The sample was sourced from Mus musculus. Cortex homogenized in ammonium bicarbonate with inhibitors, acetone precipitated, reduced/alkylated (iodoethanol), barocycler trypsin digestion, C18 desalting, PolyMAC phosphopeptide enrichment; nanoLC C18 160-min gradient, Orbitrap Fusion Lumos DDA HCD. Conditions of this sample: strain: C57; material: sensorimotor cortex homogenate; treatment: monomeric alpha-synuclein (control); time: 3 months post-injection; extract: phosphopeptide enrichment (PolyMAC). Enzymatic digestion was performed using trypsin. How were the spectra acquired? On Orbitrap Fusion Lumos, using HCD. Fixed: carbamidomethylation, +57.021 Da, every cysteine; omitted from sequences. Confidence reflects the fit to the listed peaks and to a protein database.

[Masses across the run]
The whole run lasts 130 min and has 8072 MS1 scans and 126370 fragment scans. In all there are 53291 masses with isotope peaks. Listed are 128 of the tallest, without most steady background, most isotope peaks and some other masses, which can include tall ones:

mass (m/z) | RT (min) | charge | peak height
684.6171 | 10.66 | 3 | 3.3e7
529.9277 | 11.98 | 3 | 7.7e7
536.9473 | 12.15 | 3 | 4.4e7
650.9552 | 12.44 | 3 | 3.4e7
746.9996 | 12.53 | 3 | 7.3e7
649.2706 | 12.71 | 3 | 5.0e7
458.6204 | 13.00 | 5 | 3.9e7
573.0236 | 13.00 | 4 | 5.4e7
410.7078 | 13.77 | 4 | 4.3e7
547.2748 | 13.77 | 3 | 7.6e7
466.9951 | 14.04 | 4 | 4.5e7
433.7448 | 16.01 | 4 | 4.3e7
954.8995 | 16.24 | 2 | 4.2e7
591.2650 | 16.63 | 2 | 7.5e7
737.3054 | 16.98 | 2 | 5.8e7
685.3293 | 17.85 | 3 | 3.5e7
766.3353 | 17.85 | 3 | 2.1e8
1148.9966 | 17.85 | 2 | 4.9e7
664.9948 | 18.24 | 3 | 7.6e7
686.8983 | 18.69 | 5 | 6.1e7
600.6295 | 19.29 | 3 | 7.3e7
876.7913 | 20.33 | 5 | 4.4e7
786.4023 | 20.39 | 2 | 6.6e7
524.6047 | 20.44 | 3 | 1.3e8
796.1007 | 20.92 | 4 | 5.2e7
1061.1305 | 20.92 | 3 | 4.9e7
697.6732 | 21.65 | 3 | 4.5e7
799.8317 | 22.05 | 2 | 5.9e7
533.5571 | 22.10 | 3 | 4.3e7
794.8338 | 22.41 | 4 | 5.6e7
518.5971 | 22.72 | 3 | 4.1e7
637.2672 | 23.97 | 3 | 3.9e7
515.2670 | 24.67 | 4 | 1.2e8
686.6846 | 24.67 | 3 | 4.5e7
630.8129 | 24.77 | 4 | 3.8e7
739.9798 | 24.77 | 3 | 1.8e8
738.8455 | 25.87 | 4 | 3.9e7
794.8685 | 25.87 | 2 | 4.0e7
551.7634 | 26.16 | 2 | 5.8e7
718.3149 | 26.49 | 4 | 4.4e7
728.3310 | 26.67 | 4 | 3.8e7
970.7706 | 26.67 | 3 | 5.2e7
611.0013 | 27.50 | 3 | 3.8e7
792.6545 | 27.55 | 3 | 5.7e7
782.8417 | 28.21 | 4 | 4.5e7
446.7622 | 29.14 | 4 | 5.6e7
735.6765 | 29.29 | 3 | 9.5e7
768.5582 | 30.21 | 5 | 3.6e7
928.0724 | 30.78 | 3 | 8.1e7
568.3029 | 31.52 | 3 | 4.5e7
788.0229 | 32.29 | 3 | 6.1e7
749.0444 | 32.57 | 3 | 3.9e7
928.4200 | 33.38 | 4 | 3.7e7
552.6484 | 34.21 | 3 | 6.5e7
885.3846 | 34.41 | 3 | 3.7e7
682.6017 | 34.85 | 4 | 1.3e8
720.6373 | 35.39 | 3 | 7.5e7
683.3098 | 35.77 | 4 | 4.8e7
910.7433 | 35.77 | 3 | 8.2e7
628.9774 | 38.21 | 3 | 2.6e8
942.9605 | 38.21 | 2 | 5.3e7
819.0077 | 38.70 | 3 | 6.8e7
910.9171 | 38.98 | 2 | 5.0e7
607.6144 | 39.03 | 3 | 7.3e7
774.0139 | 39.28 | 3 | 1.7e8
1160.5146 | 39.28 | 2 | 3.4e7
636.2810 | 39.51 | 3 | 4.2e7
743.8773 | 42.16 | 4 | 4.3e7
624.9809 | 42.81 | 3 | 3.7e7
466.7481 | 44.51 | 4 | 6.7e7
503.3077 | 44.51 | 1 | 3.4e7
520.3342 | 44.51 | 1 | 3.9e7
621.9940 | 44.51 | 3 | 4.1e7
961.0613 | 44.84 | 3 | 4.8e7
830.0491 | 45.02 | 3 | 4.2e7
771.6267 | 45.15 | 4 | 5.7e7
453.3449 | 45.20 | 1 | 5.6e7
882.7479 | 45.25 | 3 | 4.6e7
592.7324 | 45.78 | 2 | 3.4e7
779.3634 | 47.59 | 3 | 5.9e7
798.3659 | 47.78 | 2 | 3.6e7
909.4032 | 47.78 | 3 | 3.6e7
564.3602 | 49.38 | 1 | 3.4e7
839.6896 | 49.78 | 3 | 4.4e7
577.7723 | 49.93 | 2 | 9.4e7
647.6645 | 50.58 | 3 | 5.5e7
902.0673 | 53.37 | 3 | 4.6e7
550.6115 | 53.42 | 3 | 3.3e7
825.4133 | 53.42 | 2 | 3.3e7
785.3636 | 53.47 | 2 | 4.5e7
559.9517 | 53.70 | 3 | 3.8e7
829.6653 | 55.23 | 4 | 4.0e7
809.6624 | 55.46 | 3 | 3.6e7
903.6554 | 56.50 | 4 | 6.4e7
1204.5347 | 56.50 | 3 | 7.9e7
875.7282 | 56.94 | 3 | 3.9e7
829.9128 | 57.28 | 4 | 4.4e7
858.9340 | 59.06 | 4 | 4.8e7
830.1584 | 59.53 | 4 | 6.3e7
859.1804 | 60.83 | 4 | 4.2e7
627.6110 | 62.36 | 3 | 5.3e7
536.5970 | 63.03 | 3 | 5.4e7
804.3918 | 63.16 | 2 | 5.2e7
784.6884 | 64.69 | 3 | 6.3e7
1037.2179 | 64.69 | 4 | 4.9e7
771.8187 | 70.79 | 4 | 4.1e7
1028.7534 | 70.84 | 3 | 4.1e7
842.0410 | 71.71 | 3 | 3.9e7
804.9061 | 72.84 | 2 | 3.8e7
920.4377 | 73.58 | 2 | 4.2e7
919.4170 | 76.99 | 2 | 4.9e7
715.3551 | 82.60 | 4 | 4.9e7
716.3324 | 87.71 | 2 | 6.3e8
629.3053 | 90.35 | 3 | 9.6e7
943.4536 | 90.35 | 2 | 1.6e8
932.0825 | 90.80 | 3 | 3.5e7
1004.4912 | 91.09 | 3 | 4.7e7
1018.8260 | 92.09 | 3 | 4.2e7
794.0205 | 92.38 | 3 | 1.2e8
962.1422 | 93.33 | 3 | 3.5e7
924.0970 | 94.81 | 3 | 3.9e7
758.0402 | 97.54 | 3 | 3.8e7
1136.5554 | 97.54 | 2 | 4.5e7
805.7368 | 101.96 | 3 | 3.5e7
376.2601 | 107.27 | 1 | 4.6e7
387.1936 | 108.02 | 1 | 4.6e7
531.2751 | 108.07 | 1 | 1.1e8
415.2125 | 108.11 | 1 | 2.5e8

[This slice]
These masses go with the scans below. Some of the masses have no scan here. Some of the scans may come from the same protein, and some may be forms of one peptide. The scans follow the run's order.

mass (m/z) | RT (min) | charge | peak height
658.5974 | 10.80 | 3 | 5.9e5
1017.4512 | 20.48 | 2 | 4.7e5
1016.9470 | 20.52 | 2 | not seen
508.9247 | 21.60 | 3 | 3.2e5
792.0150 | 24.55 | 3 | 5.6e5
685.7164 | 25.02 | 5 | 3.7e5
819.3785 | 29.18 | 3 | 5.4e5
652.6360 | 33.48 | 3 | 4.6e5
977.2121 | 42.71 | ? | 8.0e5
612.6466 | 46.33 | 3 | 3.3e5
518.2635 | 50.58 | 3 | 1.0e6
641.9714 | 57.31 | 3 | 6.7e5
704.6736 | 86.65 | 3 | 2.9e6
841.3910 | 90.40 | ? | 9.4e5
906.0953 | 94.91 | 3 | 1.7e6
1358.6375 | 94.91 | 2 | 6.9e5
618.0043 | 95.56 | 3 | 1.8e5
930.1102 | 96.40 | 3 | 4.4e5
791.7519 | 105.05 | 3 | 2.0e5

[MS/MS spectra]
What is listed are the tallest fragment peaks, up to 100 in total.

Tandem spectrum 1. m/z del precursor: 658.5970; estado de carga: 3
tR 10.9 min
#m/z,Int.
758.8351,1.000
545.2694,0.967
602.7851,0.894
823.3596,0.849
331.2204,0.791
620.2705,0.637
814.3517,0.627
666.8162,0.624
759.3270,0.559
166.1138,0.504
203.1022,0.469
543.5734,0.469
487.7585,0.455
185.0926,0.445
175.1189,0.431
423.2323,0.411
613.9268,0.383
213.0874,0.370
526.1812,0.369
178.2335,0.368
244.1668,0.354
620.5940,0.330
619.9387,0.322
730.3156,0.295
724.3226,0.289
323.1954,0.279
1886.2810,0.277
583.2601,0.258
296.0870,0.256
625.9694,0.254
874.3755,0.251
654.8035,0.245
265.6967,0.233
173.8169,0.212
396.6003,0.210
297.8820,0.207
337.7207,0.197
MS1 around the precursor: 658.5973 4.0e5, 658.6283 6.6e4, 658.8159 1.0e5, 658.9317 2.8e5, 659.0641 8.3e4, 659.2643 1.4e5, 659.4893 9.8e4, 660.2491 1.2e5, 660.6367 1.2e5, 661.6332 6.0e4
Peptide call: ETES[Phospho]DQDDEAEKADRR [99%]
Matched peaks:
758.8351 y13-H3PO4^2+
545.2694 y9^2+
602.7851 y10^2+
823.3596 y14-H3PO4^2+
331.2204 y2
666.8162 y11^2+
166.1138 y2^2+
203.1022 a2
487.7585 y8^2+
175.1189 y1
423.2323 y7^2+
213.0874 b2-H2O
724.3226 y12^2+
323.1954 y5^2+

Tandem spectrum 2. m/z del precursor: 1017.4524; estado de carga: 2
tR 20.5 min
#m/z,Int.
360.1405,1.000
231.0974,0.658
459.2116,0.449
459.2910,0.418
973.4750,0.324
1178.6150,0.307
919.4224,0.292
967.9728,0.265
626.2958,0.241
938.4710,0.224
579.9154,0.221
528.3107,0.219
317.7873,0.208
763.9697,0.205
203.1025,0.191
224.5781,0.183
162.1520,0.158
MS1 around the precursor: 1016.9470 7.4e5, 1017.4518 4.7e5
Peptide call: TEEVLSPDGS[Phospho]PSKS[Phospho]PSKK at M+1 [55%] or TEEVLS[Phospho]PDGSPSKS[Phospho]PSKK at M+1 [30%] or something else [15%]
Matched peaks under the best match:
360.1405 b3
231.0974 b2
459.2116 b4
459.2910 y4
967.9728 precursor-H3PO4^2+
626.2958 y5
938.4710 y8
528.3107 y5-H3PO4
203.1025 a2

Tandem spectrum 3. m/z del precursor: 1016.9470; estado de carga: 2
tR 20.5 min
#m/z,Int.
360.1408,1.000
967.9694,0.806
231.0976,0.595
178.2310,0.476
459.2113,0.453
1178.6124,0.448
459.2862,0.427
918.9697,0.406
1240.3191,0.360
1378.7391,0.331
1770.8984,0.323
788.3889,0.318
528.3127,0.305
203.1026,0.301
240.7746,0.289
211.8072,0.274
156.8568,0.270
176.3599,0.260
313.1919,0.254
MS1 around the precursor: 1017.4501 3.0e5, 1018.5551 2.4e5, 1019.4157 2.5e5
Peptide call: TEEVLSPDGS[Phospho]PSKS[Phospho]PSKK [45%] or TEEVLSPDGSPS[Phospho]KS[Phospho]PSKK [20%] or TEEVLS[Phospho]PDGSPSKS[Phospho]PSKK [15%] or something else [20%]
Matched peaks under the best match:
360.1408 b3
967.9694 precursor-H3PO4^2+
231.0976 b2
459.2113 b4
459.2862 y4
788.3889 y15-H3PO4^2+
528.3127 y5-H3PO4
203.1026 a2

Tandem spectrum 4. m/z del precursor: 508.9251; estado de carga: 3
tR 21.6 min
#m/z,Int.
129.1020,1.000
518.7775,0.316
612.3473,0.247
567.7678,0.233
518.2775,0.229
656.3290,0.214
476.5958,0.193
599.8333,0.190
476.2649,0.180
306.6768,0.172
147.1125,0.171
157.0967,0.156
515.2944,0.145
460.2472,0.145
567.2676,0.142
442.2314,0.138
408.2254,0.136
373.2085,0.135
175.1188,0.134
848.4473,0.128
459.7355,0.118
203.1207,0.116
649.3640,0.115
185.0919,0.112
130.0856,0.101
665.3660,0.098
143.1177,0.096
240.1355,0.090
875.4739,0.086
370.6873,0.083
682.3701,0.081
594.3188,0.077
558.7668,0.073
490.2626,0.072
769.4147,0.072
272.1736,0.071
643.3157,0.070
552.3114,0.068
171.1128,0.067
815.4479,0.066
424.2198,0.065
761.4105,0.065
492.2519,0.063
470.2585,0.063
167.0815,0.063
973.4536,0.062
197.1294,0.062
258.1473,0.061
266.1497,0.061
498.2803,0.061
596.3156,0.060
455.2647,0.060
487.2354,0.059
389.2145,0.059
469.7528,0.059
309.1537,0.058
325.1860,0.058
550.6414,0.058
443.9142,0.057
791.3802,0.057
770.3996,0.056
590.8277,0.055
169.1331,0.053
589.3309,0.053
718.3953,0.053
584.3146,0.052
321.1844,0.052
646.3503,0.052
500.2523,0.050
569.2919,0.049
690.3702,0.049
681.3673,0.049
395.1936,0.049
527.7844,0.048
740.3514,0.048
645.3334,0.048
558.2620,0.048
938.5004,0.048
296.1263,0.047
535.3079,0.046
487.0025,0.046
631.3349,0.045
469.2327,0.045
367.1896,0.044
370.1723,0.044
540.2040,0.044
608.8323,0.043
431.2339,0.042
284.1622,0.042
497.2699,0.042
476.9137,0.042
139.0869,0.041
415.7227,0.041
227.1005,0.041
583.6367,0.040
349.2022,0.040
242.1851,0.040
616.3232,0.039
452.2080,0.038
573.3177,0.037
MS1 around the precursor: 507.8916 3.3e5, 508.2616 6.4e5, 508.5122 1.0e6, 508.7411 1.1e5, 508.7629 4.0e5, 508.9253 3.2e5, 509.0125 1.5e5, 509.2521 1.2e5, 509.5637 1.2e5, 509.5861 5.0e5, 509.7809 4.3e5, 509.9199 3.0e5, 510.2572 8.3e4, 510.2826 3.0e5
Peptide call: KSGNKPPS[Phospho]KTCLK [40%] or KSGNKPPSKT[Phospho]CLK [5%] or something else [55%]
Matched peaks under the best match:
129.1020 y1-H2O
612.3473 b6
476.5958 precursor-H3PO4^3+ isotope
476.2649 precursor-H3PO4^3+
306.6768 b6^2+
147.1125 y1
515.2944 b5
408.2254 y7-H3PO4^2+
649.3640 y5
130.0856 y1-NH3
815.4479 y7-H3PO4
258.1473 b5^2+
325.1860 y5^2+
718.3953 y6-H3PO4
370.1723 b4-NH3
242.1851 y2-H2O
Apparently also in the isolation window: GLSATVTGGQK (2+), giving b2 171.1128, y4 389.2145, y5 490.2626, y6 589.3309, y8 761.4105, y9 848.4473

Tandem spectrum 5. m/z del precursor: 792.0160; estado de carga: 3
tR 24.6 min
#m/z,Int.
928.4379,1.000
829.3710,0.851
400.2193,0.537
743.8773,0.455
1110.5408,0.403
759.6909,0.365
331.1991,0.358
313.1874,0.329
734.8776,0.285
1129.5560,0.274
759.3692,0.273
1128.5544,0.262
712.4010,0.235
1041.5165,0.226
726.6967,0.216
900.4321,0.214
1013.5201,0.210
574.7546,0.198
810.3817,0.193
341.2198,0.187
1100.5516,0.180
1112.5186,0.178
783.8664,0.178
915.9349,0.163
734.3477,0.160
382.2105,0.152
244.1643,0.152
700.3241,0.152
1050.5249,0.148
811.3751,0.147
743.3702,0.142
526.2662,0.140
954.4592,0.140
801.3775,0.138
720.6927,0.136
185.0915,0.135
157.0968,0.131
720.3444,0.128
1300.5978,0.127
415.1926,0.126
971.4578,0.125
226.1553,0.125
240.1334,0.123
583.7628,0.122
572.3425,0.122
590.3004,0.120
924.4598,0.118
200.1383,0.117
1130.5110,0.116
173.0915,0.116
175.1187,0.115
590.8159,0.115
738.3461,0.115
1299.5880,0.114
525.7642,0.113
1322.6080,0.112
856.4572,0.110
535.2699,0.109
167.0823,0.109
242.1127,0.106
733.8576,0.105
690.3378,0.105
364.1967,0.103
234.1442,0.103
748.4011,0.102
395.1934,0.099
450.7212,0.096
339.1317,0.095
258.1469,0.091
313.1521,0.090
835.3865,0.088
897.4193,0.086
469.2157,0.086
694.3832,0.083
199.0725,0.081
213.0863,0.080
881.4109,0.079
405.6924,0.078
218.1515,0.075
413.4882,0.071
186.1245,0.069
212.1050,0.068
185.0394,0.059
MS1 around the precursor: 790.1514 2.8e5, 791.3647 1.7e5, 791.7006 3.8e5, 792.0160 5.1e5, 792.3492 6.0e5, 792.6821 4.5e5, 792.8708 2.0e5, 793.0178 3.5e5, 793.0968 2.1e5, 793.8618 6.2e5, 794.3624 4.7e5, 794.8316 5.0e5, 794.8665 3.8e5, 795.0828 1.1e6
Peptide call: SPERTEEVLS[Phospho]PDGSPSKS[Phospho]PSK [55%] or SPERTEEVLSPDGS[Phospho]PSKS[Phospho]PSK [40%]
Matched peaks under the best match:
928.4379 b8
829.3710 b7
400.2193 y4-H3PO4
1110.5408 b10-H3PO4
331.1991 y3
313.1874 y3-H2O
712.4010 y7-H3PO4
1041.5165 b9
574.7546 y11-H2O^2+
810.3817 y7
700.3241 b6
801.3775 a7
185.0915 b2
157.0968 a2
415.1926 b7^2+
583.7628 y11^2+
1322.6080 b12-H3PO4
856.4572 y9-H3PO4
167.0823 b2-H2O
242.1127 int(GSP)
690.3378 b13-H3PO4^2+
234.1442 y2
897.4193 y8
405.6924 y7^2+

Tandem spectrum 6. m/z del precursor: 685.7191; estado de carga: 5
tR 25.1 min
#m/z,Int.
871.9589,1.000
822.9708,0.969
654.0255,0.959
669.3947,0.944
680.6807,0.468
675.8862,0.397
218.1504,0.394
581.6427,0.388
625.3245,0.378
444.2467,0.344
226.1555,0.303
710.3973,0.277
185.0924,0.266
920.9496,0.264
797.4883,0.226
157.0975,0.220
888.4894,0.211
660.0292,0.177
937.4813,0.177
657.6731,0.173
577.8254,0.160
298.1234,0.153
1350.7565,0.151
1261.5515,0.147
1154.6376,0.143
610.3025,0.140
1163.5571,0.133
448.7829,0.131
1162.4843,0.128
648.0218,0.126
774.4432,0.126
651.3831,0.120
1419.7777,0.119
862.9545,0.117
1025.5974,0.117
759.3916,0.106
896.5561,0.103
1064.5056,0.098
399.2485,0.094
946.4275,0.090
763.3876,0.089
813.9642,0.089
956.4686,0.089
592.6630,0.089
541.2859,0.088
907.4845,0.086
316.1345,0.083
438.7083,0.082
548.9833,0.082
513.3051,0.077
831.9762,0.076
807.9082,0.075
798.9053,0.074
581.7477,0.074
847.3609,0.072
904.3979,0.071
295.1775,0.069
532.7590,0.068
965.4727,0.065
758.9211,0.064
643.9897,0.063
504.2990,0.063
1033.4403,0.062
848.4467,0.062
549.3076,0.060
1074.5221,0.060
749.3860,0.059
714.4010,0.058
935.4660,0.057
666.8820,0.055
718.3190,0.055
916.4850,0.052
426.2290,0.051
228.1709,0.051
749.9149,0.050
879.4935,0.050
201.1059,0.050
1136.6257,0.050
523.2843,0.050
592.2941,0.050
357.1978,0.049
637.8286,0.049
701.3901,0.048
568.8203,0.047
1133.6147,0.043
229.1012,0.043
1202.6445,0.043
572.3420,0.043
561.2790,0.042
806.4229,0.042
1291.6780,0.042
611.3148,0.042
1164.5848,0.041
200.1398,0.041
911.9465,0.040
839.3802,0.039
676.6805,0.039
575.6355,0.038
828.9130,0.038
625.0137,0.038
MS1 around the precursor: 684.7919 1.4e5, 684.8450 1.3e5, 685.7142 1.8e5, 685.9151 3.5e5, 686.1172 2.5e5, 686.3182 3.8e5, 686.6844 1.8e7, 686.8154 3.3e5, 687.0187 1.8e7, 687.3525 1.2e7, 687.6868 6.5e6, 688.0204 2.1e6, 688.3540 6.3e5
Peptide call: NGNGTTSGIGSSVEKYIIDEDHMSFINNPNLT [50%] or something else [50%]
Matched peaks:
444.2467 y4
1261.5515 b14
946.4275 b11
1033.4403 b12
426.2290 y4-H2O

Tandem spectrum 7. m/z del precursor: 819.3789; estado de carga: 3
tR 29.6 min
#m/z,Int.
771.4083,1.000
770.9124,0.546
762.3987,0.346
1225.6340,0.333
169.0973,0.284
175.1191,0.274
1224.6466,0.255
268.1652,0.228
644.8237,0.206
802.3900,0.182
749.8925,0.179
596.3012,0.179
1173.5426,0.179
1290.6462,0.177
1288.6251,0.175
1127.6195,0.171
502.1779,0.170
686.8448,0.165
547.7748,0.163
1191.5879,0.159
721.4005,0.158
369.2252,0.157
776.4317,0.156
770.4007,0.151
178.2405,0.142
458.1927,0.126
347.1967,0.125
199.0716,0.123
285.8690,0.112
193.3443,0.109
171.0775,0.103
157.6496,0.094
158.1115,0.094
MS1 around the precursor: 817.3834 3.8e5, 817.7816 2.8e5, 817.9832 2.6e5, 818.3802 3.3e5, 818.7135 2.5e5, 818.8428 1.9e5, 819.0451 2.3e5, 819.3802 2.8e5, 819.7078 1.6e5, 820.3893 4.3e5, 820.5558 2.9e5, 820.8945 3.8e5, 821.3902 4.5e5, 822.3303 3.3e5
Peptide call: [Acetyl]-SSDTS[Phospho]PAVVTTPPPPSM[Oxidation]PHKER [30%] or [Acetyl]-S[Phospho]SDTSPAVVTTPPPPSM[Oxidation]PHKER [10%] or [Acetyl]-SS[Phospho]DTSPAVVTTPPPPSM[Oxidation]PHKER [10%] or something else [50%]
Matched peaks under the best match:
175.1191 y1
1224.6466 y11-CH4SO
268.1652 int(PAV)
644.8237 y11^2+
596.3012 y10^2+
1288.6251 y11
502.1779 b5-H3PO4
686.8448 y12-NH3^2+
547.7748 y9^2+
1191.5879 y10
199.0716 b2-H2O

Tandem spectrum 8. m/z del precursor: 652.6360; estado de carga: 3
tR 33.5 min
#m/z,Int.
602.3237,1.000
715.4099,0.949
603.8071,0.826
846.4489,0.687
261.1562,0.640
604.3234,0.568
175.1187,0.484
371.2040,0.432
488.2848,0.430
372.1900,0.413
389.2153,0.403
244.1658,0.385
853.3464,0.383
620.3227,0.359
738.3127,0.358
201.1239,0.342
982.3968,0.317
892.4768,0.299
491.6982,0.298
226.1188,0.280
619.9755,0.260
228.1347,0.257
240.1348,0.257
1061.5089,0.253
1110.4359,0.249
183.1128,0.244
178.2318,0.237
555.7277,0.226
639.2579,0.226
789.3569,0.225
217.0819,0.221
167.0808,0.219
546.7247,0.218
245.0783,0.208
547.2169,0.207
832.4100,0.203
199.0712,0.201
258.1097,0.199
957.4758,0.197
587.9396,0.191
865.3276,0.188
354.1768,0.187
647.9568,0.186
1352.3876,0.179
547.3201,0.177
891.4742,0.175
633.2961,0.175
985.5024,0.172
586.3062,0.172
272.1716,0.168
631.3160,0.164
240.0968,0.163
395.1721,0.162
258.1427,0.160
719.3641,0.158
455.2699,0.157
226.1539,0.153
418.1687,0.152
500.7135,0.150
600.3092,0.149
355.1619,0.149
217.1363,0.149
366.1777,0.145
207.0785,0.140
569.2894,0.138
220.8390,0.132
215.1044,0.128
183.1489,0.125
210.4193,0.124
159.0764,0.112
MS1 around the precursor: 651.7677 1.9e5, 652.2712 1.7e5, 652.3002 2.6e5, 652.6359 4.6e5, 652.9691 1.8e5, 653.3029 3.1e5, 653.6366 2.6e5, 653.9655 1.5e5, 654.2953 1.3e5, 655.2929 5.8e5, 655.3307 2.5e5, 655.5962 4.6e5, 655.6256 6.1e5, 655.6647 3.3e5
Peptide call: M[Oxidation]SM[Oxidation]KEVDEQMLNVQNK [99%]
Matched peaks:
602.3237 y5
715.4099 y6
846.4489 y7
261.1562 y2
371.2040 y3-H2O
488.2848 y4
372.1900 y3-NH3
389.2153 y3
853.3464 b7
738.3127 b6
982.3968 b8
491.6982 b8^2+
1110.4359 b9
555.7277 b9^2+
639.2579 b5
546.7247 b9-H2O^2+
547.2169 b9-NH3^2+
957.4758 y8-NH3
418.1687 b7-H2O^2+
207.0785 a2

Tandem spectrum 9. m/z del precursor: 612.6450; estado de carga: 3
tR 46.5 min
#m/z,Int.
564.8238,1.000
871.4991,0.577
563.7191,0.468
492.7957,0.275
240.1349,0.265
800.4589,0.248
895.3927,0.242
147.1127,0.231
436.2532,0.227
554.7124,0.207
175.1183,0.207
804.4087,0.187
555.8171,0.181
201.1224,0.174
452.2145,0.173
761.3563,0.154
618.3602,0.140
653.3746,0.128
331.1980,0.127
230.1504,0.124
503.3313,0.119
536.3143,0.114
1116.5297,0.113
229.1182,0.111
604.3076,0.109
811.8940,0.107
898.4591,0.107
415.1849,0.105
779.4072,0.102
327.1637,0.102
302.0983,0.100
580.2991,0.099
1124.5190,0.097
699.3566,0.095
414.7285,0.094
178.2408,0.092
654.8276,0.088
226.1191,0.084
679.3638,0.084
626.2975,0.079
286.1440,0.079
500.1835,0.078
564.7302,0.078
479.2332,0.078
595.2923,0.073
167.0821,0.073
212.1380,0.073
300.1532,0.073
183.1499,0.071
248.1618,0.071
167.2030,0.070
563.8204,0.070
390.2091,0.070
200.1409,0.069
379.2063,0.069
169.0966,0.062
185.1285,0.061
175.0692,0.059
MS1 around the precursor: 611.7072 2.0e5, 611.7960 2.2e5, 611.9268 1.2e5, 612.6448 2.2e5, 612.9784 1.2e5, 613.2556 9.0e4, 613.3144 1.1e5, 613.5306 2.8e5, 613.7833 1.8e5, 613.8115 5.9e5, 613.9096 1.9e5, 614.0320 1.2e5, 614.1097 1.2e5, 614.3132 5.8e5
Peptide call: LDGELAITKPNVSS[Phospho]PSK [75%] or LDGELAITKPNVS[Phospho]SPSK [20%]
Matched peaks under the best match:
895.3927 y8
147.1127 y1
804.4087 y15^2+
201.1224 a2
331.1980 y3
229.1182 b2
415.1849 b4
1124.5190 y10
654.8276 y12^2+
286.1440 b3

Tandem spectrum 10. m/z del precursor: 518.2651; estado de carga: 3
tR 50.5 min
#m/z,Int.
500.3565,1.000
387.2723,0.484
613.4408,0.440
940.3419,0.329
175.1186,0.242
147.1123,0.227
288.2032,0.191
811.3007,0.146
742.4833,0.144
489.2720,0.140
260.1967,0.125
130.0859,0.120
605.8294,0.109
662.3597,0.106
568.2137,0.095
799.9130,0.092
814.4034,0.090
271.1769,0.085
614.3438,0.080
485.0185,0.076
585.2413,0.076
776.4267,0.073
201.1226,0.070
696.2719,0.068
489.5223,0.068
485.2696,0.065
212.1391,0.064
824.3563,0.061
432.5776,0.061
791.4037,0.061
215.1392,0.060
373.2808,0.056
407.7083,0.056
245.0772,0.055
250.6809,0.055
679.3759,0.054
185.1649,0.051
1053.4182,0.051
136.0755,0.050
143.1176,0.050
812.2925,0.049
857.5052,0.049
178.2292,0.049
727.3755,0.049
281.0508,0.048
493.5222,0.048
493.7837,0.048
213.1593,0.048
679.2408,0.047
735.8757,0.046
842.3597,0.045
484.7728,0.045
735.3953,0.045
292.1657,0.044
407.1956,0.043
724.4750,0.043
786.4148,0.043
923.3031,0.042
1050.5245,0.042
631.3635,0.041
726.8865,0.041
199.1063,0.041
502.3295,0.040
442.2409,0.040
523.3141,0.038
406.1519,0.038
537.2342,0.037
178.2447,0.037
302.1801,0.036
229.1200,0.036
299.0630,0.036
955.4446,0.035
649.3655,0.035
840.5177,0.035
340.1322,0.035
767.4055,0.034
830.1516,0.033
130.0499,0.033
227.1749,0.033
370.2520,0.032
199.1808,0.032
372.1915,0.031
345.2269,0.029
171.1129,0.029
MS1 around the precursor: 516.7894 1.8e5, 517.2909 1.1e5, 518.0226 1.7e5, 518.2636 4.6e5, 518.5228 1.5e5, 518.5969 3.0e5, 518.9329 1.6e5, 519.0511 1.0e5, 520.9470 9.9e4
Peptide call: KT[Phospho]SGNQDEILVIR [60%] or KTS[Phospho]GNQDEILVIR [40%]
Matched peaks under the best match:
500.3565 y4
387.2723 y3
613.4408 y5
940.3419 b8
175.1186 y1
288.2032 y2
811.3007 b7
742.4833 y6
568.2137 b5
271.1769 y2-NH3
696.2719 b6
212.1391 b2-H3PO4
245.0772 int(DE)
250.6809 y4^2+
185.1649 int(LV-CO)
1053.4182 b9
857.5052 y7
213.1593 int(LV)
679.2408 b6-NH3
842.3597 b8-H3PO4
484.7728 y8-NH3^2+
724.4750 y6-H2O
406.1519 b7^2+
955.4446 b9-H3PO4
227.1749 int(IL)
199.1808 int(IL-CO)

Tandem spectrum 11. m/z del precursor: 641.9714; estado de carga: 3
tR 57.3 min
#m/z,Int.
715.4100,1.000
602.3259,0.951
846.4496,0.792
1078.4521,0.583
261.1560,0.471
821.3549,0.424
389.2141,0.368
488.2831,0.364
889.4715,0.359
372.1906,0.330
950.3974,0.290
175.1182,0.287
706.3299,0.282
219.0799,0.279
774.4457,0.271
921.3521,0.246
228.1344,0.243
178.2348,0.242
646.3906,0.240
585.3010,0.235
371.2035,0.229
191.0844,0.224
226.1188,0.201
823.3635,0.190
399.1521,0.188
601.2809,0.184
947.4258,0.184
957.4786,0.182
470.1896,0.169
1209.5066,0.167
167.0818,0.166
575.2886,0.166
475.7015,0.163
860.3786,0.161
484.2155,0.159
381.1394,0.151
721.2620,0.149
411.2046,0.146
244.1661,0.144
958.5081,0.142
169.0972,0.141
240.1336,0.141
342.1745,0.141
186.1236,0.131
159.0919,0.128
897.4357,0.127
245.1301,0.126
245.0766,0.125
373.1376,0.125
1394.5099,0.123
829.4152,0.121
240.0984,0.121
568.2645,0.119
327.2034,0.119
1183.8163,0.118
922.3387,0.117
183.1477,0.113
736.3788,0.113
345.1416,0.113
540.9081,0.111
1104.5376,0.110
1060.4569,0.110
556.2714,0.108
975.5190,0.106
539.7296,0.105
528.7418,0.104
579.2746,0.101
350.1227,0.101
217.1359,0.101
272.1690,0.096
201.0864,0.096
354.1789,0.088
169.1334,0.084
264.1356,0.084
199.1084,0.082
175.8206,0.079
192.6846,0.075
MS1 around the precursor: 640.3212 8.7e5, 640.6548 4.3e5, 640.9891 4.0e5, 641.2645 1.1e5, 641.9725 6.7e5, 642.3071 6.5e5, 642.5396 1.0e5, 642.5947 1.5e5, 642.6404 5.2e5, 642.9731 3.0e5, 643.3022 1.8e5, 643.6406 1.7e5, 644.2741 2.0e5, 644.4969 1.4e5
Relative to scan 8, the neutral mass is about 31.99 Da lighter. Recurring here: that scan's y2, y3, y4, y5, y6 and y7. Shifted by that mass, divided by the ion's charge: that scan's b6 to 706.3299, b7 to 821.3549, b8 to 950.3974, b8^2+ to 475.7015, b9 to 1078.4521.
Peptide call: MSMKEVDEQMLNVQNK [99%]
Matched peaks:
715.4100 y6
602.3259 y5
846.4496 y7
1078.4521 b9
261.1560 y2
821.3549 b7
389.2141 y3
488.2831 y4
372.1906 y3-NH3
950.3974 b8
706.3299 b6
219.0799 b2
228.1344 int(LN)
585.3010 y5-NH3
371.2035 y3-H2O
191.0844 a2
601.2809 y10-NH3^2+
957.4786 y8-NH3
1209.5066 b10
475.7015 b8^2+
342.1745 int(NVQ)
245.1301 int(ML)
245.0766 int(DE)
373.1376 int(DEQ)
327.2034 int(LNV)
539.7296 b9^2+
350.1227 b3
217.1359 int(ML-CO)

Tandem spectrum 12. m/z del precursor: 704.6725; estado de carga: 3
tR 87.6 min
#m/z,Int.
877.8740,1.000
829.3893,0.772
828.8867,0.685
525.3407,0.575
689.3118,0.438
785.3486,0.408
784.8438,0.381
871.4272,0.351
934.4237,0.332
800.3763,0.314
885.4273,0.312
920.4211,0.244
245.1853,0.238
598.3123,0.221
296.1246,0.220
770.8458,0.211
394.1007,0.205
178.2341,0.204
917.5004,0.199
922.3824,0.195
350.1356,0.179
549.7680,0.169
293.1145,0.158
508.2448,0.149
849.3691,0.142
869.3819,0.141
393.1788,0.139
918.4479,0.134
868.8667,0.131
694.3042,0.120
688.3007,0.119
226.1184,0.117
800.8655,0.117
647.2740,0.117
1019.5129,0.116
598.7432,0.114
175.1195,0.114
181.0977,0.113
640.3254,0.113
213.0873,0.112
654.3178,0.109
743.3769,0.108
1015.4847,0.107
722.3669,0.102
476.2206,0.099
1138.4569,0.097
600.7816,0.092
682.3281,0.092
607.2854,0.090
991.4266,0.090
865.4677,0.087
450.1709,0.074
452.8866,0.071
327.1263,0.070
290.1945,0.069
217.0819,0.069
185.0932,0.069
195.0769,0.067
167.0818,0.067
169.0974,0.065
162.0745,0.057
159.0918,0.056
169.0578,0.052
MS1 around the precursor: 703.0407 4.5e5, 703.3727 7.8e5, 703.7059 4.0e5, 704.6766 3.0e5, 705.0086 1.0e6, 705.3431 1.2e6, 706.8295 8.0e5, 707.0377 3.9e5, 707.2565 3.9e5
Peptide call: SRRES[Phospho]PESEGPIYEGLIL [80%] or S[Phospho]RRESPESEGPIYEGLIL [5%] or something else [15%]
Matched peaks under the best match:
877.8740 b15^2+
829.3893 b15-H3PO4^2+ isotope
828.8867 b15-H3PO4^2+
785.3486 b13^2+ isotope
784.8438 b13^2+
934.4237 b16^2+
800.3763 b14-H3PO4^2+
885.4273 b16-H3PO4^2+
245.1853 y2
598.3123 b5-H3PO4
394.1007 int(ES[Phospho]P)
922.3824 b7
350.1356 int(YEG)
849.3691 b14^2+
868.8667 b15-H2O^2+
694.3042 b12-H2O^2+
654.3178 b12-H3PO4^2+
1138.4569 b9

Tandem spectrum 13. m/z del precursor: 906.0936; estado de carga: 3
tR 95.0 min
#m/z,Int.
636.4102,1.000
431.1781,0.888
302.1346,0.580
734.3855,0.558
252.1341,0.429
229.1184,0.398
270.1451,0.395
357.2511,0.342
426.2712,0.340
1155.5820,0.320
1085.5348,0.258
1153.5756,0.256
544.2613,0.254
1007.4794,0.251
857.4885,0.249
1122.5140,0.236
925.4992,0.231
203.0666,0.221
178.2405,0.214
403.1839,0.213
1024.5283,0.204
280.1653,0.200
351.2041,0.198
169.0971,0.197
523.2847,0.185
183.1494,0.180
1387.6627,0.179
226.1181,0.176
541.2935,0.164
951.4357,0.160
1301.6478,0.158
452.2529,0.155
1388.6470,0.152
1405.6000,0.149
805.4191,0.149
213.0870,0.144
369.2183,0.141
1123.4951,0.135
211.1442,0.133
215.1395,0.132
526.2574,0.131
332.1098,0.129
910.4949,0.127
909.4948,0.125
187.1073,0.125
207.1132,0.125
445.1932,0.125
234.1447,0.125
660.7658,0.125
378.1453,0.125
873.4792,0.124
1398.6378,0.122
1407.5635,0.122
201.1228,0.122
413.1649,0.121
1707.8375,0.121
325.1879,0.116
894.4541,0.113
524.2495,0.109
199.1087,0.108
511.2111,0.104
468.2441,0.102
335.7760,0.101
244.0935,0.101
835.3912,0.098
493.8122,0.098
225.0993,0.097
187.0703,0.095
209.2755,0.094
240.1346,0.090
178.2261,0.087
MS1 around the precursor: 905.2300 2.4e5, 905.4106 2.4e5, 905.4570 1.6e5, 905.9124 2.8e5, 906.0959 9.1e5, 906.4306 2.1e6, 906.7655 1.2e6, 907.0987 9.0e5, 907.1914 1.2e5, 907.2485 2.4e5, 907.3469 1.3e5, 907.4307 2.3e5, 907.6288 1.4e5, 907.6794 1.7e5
Peptide call: SDVEIPATVTAFSFEDDSAPLS[Phospho]PLK [99%]
Matched peaks:
636.4102 y6-H3PO4
431.1781 b4
302.1346 b3
734.3855 y6
252.1341 int(PAT-H2O)
229.1184 int(VE)
270.1451 int(PAT)
357.2511 y3
426.2712 y4-H3PO4
1153.5756 y11-H3PO4
544.2613 b5
1007.4794 y9
1122.5140 y10
203.0666 b2
403.1839 a4
1024.5283 y10-H3PO4
169.0971 int(PA)
183.1494 int(IP-CO)
1387.6627 y13-H3PO4
805.4191 y7
211.1442 int(IP)
526.2574 b5-H2O
910.4949 y9-H3PO4 isotope
909.4948 y9-H3PO4
378.1453 int(PLS[Phospho])
1398.6378 y12
201.1228 int(TV)
413.1649 b4-H2O
894.4541 b9-H2O
524.2495 y4

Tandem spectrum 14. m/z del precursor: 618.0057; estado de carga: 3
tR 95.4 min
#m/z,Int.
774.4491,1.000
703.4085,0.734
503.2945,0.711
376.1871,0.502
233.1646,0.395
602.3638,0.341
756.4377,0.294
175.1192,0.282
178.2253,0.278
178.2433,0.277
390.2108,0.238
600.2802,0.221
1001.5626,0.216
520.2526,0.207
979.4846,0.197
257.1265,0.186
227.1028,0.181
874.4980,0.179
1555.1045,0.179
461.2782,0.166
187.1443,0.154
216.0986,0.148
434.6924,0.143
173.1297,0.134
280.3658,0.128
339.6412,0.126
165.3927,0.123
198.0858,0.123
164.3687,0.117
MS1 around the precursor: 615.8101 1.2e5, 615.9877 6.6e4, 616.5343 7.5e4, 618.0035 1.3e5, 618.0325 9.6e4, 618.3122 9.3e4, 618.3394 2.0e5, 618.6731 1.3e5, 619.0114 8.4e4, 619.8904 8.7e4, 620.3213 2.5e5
Peptide call: LFDIFSQQVATVIQSR [99%]
Matched peaks:
774.4491 y7
703.4085 y6
503.2945 y4
376.1871 b3
233.1646 a2
602.3638 y5
756.4377 y7-H2O
175.1192 y1
390.2108 y3
979.4846 b8
257.1265 int(QQ)
216.0986 int(SQ)
198.0858 int(SQ-H2O)

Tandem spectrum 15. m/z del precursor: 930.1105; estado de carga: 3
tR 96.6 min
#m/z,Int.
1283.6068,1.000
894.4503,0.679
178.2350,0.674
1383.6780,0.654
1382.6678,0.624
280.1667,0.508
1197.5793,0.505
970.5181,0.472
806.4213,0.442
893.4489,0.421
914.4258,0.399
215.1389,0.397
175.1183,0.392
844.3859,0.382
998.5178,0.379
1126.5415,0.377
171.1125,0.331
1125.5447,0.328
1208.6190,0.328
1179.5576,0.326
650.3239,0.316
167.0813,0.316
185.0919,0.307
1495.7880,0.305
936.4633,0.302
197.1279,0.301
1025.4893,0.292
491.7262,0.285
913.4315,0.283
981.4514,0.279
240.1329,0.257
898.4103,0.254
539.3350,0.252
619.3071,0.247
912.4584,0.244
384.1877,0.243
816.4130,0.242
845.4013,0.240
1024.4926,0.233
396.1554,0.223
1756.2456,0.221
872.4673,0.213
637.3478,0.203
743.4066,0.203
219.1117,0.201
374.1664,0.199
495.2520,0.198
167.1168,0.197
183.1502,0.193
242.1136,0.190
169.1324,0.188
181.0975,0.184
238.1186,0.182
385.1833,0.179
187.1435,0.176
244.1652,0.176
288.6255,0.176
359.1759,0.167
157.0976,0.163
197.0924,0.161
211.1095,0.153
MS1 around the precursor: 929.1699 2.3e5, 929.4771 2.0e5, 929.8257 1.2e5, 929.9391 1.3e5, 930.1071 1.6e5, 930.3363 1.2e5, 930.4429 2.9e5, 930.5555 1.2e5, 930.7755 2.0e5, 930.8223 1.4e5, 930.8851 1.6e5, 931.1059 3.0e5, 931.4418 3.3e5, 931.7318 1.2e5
Peptide call: LTT[Phospho]PTYGDLNHLVSATMSGVTTCLR [45%] or LTTPTY[Phospho]GDLNHLVSATMSGVTTCLR [20%] or LTTPT[Phospho]YGDLNHLVSATMSGVTTCLR [20%]
Matched peaks under the best match:
1283.6068 y12
1383.6780 y13 isotope
1382.6678 y13
806.4213 y7
893.4489 y8
215.1389 b2
175.1183 y1
1126.5415 y10 isotope
1125.5447 y10
1179.5576 y11-NH3
650.3239 y5
1495.7880 y14
197.1279 b2-H2O
1025.4893 y9 isotope
1024.4926 y9
396.1554 b3
187.1435 a2

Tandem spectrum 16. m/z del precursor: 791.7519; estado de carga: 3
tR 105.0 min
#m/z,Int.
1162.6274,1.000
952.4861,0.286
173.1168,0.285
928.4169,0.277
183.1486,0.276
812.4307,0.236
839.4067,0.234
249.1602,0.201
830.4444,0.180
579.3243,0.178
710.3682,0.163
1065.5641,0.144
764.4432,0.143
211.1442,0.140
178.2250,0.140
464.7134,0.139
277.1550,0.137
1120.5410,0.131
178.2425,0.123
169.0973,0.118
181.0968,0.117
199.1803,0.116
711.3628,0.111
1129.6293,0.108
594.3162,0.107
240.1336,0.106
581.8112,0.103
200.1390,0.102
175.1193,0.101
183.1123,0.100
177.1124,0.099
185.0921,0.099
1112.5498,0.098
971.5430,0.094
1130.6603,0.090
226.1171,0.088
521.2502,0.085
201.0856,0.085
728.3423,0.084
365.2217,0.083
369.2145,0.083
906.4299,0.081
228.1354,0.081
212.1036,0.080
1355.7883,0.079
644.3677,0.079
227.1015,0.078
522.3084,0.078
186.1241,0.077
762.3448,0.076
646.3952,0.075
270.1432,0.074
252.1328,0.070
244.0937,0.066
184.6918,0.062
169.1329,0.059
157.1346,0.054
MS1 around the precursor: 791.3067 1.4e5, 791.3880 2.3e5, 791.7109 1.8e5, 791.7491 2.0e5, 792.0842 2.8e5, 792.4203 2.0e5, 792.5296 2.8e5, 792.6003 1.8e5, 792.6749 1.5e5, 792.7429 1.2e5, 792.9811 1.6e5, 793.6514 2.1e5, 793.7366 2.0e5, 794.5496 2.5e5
Peptide call: LSTS[Phospho]PPPPAIAVPLLEMGFSLR [50%] or LS[Phospho]TSPPPPAIAVPLLEMGFSLR [30%] or LST[Phospho]SPPPPAIAVPLLEMGFSLR [5%]
Matched peaks under the best match:
1162.6274 y10
952.4861 y8
928.4169 b9
839.4067 y7
830.4444 b9-H3PO4
579.3243 y5
710.3682 y6
1065.5641 y9
581.8112 y10^2+
175.1193 y1
183.1123 b2-H2O
1112.5498 b11
522.3084 y4

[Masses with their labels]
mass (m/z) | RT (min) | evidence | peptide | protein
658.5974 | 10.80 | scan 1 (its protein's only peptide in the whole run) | ETES[Phospho]DQDDEAEKADRR | Ank3 (rests on one peptide)
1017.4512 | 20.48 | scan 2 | TEEVLSPDGS[Phospho]PSKS[Phospho]PSKK at M+1 (site uncertain) | Add3
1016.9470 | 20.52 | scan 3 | TEEVLSPDGS[Phospho]PSKS[Phospho]PSKK (site uncertain) | Add3
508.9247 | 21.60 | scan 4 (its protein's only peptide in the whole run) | KSGNKPPS[Phospho]KTCLK (only a guess) | Kcnc4, if the peptide is right (rests on one peptide)
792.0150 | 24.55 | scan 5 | SPERTEEVLS[Phospho]PDGSPSKS[Phospho]PSK (site uncertain) | Add3
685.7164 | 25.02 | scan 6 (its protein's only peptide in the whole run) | NGNGTTSGIGSSVEKYIIDEDHMSFINNPNLT (uncertain) | Scn8a, if the peptide is right (rests on one peptide)
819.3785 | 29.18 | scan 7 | [Acetyl]-SSDTS[Phospho]PAVVTTPPPPSM[Oxidation]PHKER (only a guess) | Add3, if the peptide is right
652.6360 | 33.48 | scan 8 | M[Oxidation]SM[Oxidation]KEVDEQMLNVQNK | Tubb4b (or a close relative)
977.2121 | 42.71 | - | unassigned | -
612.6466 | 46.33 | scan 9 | LDGELAITKPNVSS[Phospho]PSK (site uncertain) | Ehbp1
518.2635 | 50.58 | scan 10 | KT[Phospho]SGNQDEILVIR (site uncertain) | Dnm1
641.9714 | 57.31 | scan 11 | MSMKEVDEQMLNVQNK | Tubb4b (or a close relative)
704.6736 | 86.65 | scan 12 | SRRES[Phospho]PESEGPIYEGLIL (site uncertain) | Vps35
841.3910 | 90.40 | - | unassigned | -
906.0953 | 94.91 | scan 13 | SDVEIPATVTAFSFEDDSAPLS[Phospho]PLK | Add3
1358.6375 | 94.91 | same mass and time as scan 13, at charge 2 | SDVEIPATVTAFSFEDDSAPLS[Phospho]PLK | Add3
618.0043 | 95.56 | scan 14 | LFDIFSQQVATVIQSR | Vps35
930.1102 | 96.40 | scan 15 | LTT[Phospho]PTYGDLNHLVSATMSGVTTCLR (site uncertain) | Tubb4b (or a close relative)
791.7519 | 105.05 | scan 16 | LSTS[Phospho]PPPPAIAVPLLEMGFSLR (site uncertain) | Herc1

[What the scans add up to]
- Scans 2, 3, 5 and 13: 3 peptides of Gamma-adducin (Add3, Q9QYB5). These scans cover residues 402-426 and 664-685 of its 706 residues. Scan 7 may belong here too.
- Scans 8, 11 and 15: 2 peptides of Tubulin beta-4B chain (Tubb4b, P68372). These scans cover residues 217-241 and 321-336 of its 445 residues. Each could also come from a close relative.
- Scans 12 and 14: 2 peptides of Vacuolar protein sorting-associated protein 35 (Vps35, Q9EQH3). These scans cover residues 324-339 and 779-796 of its 796 residues.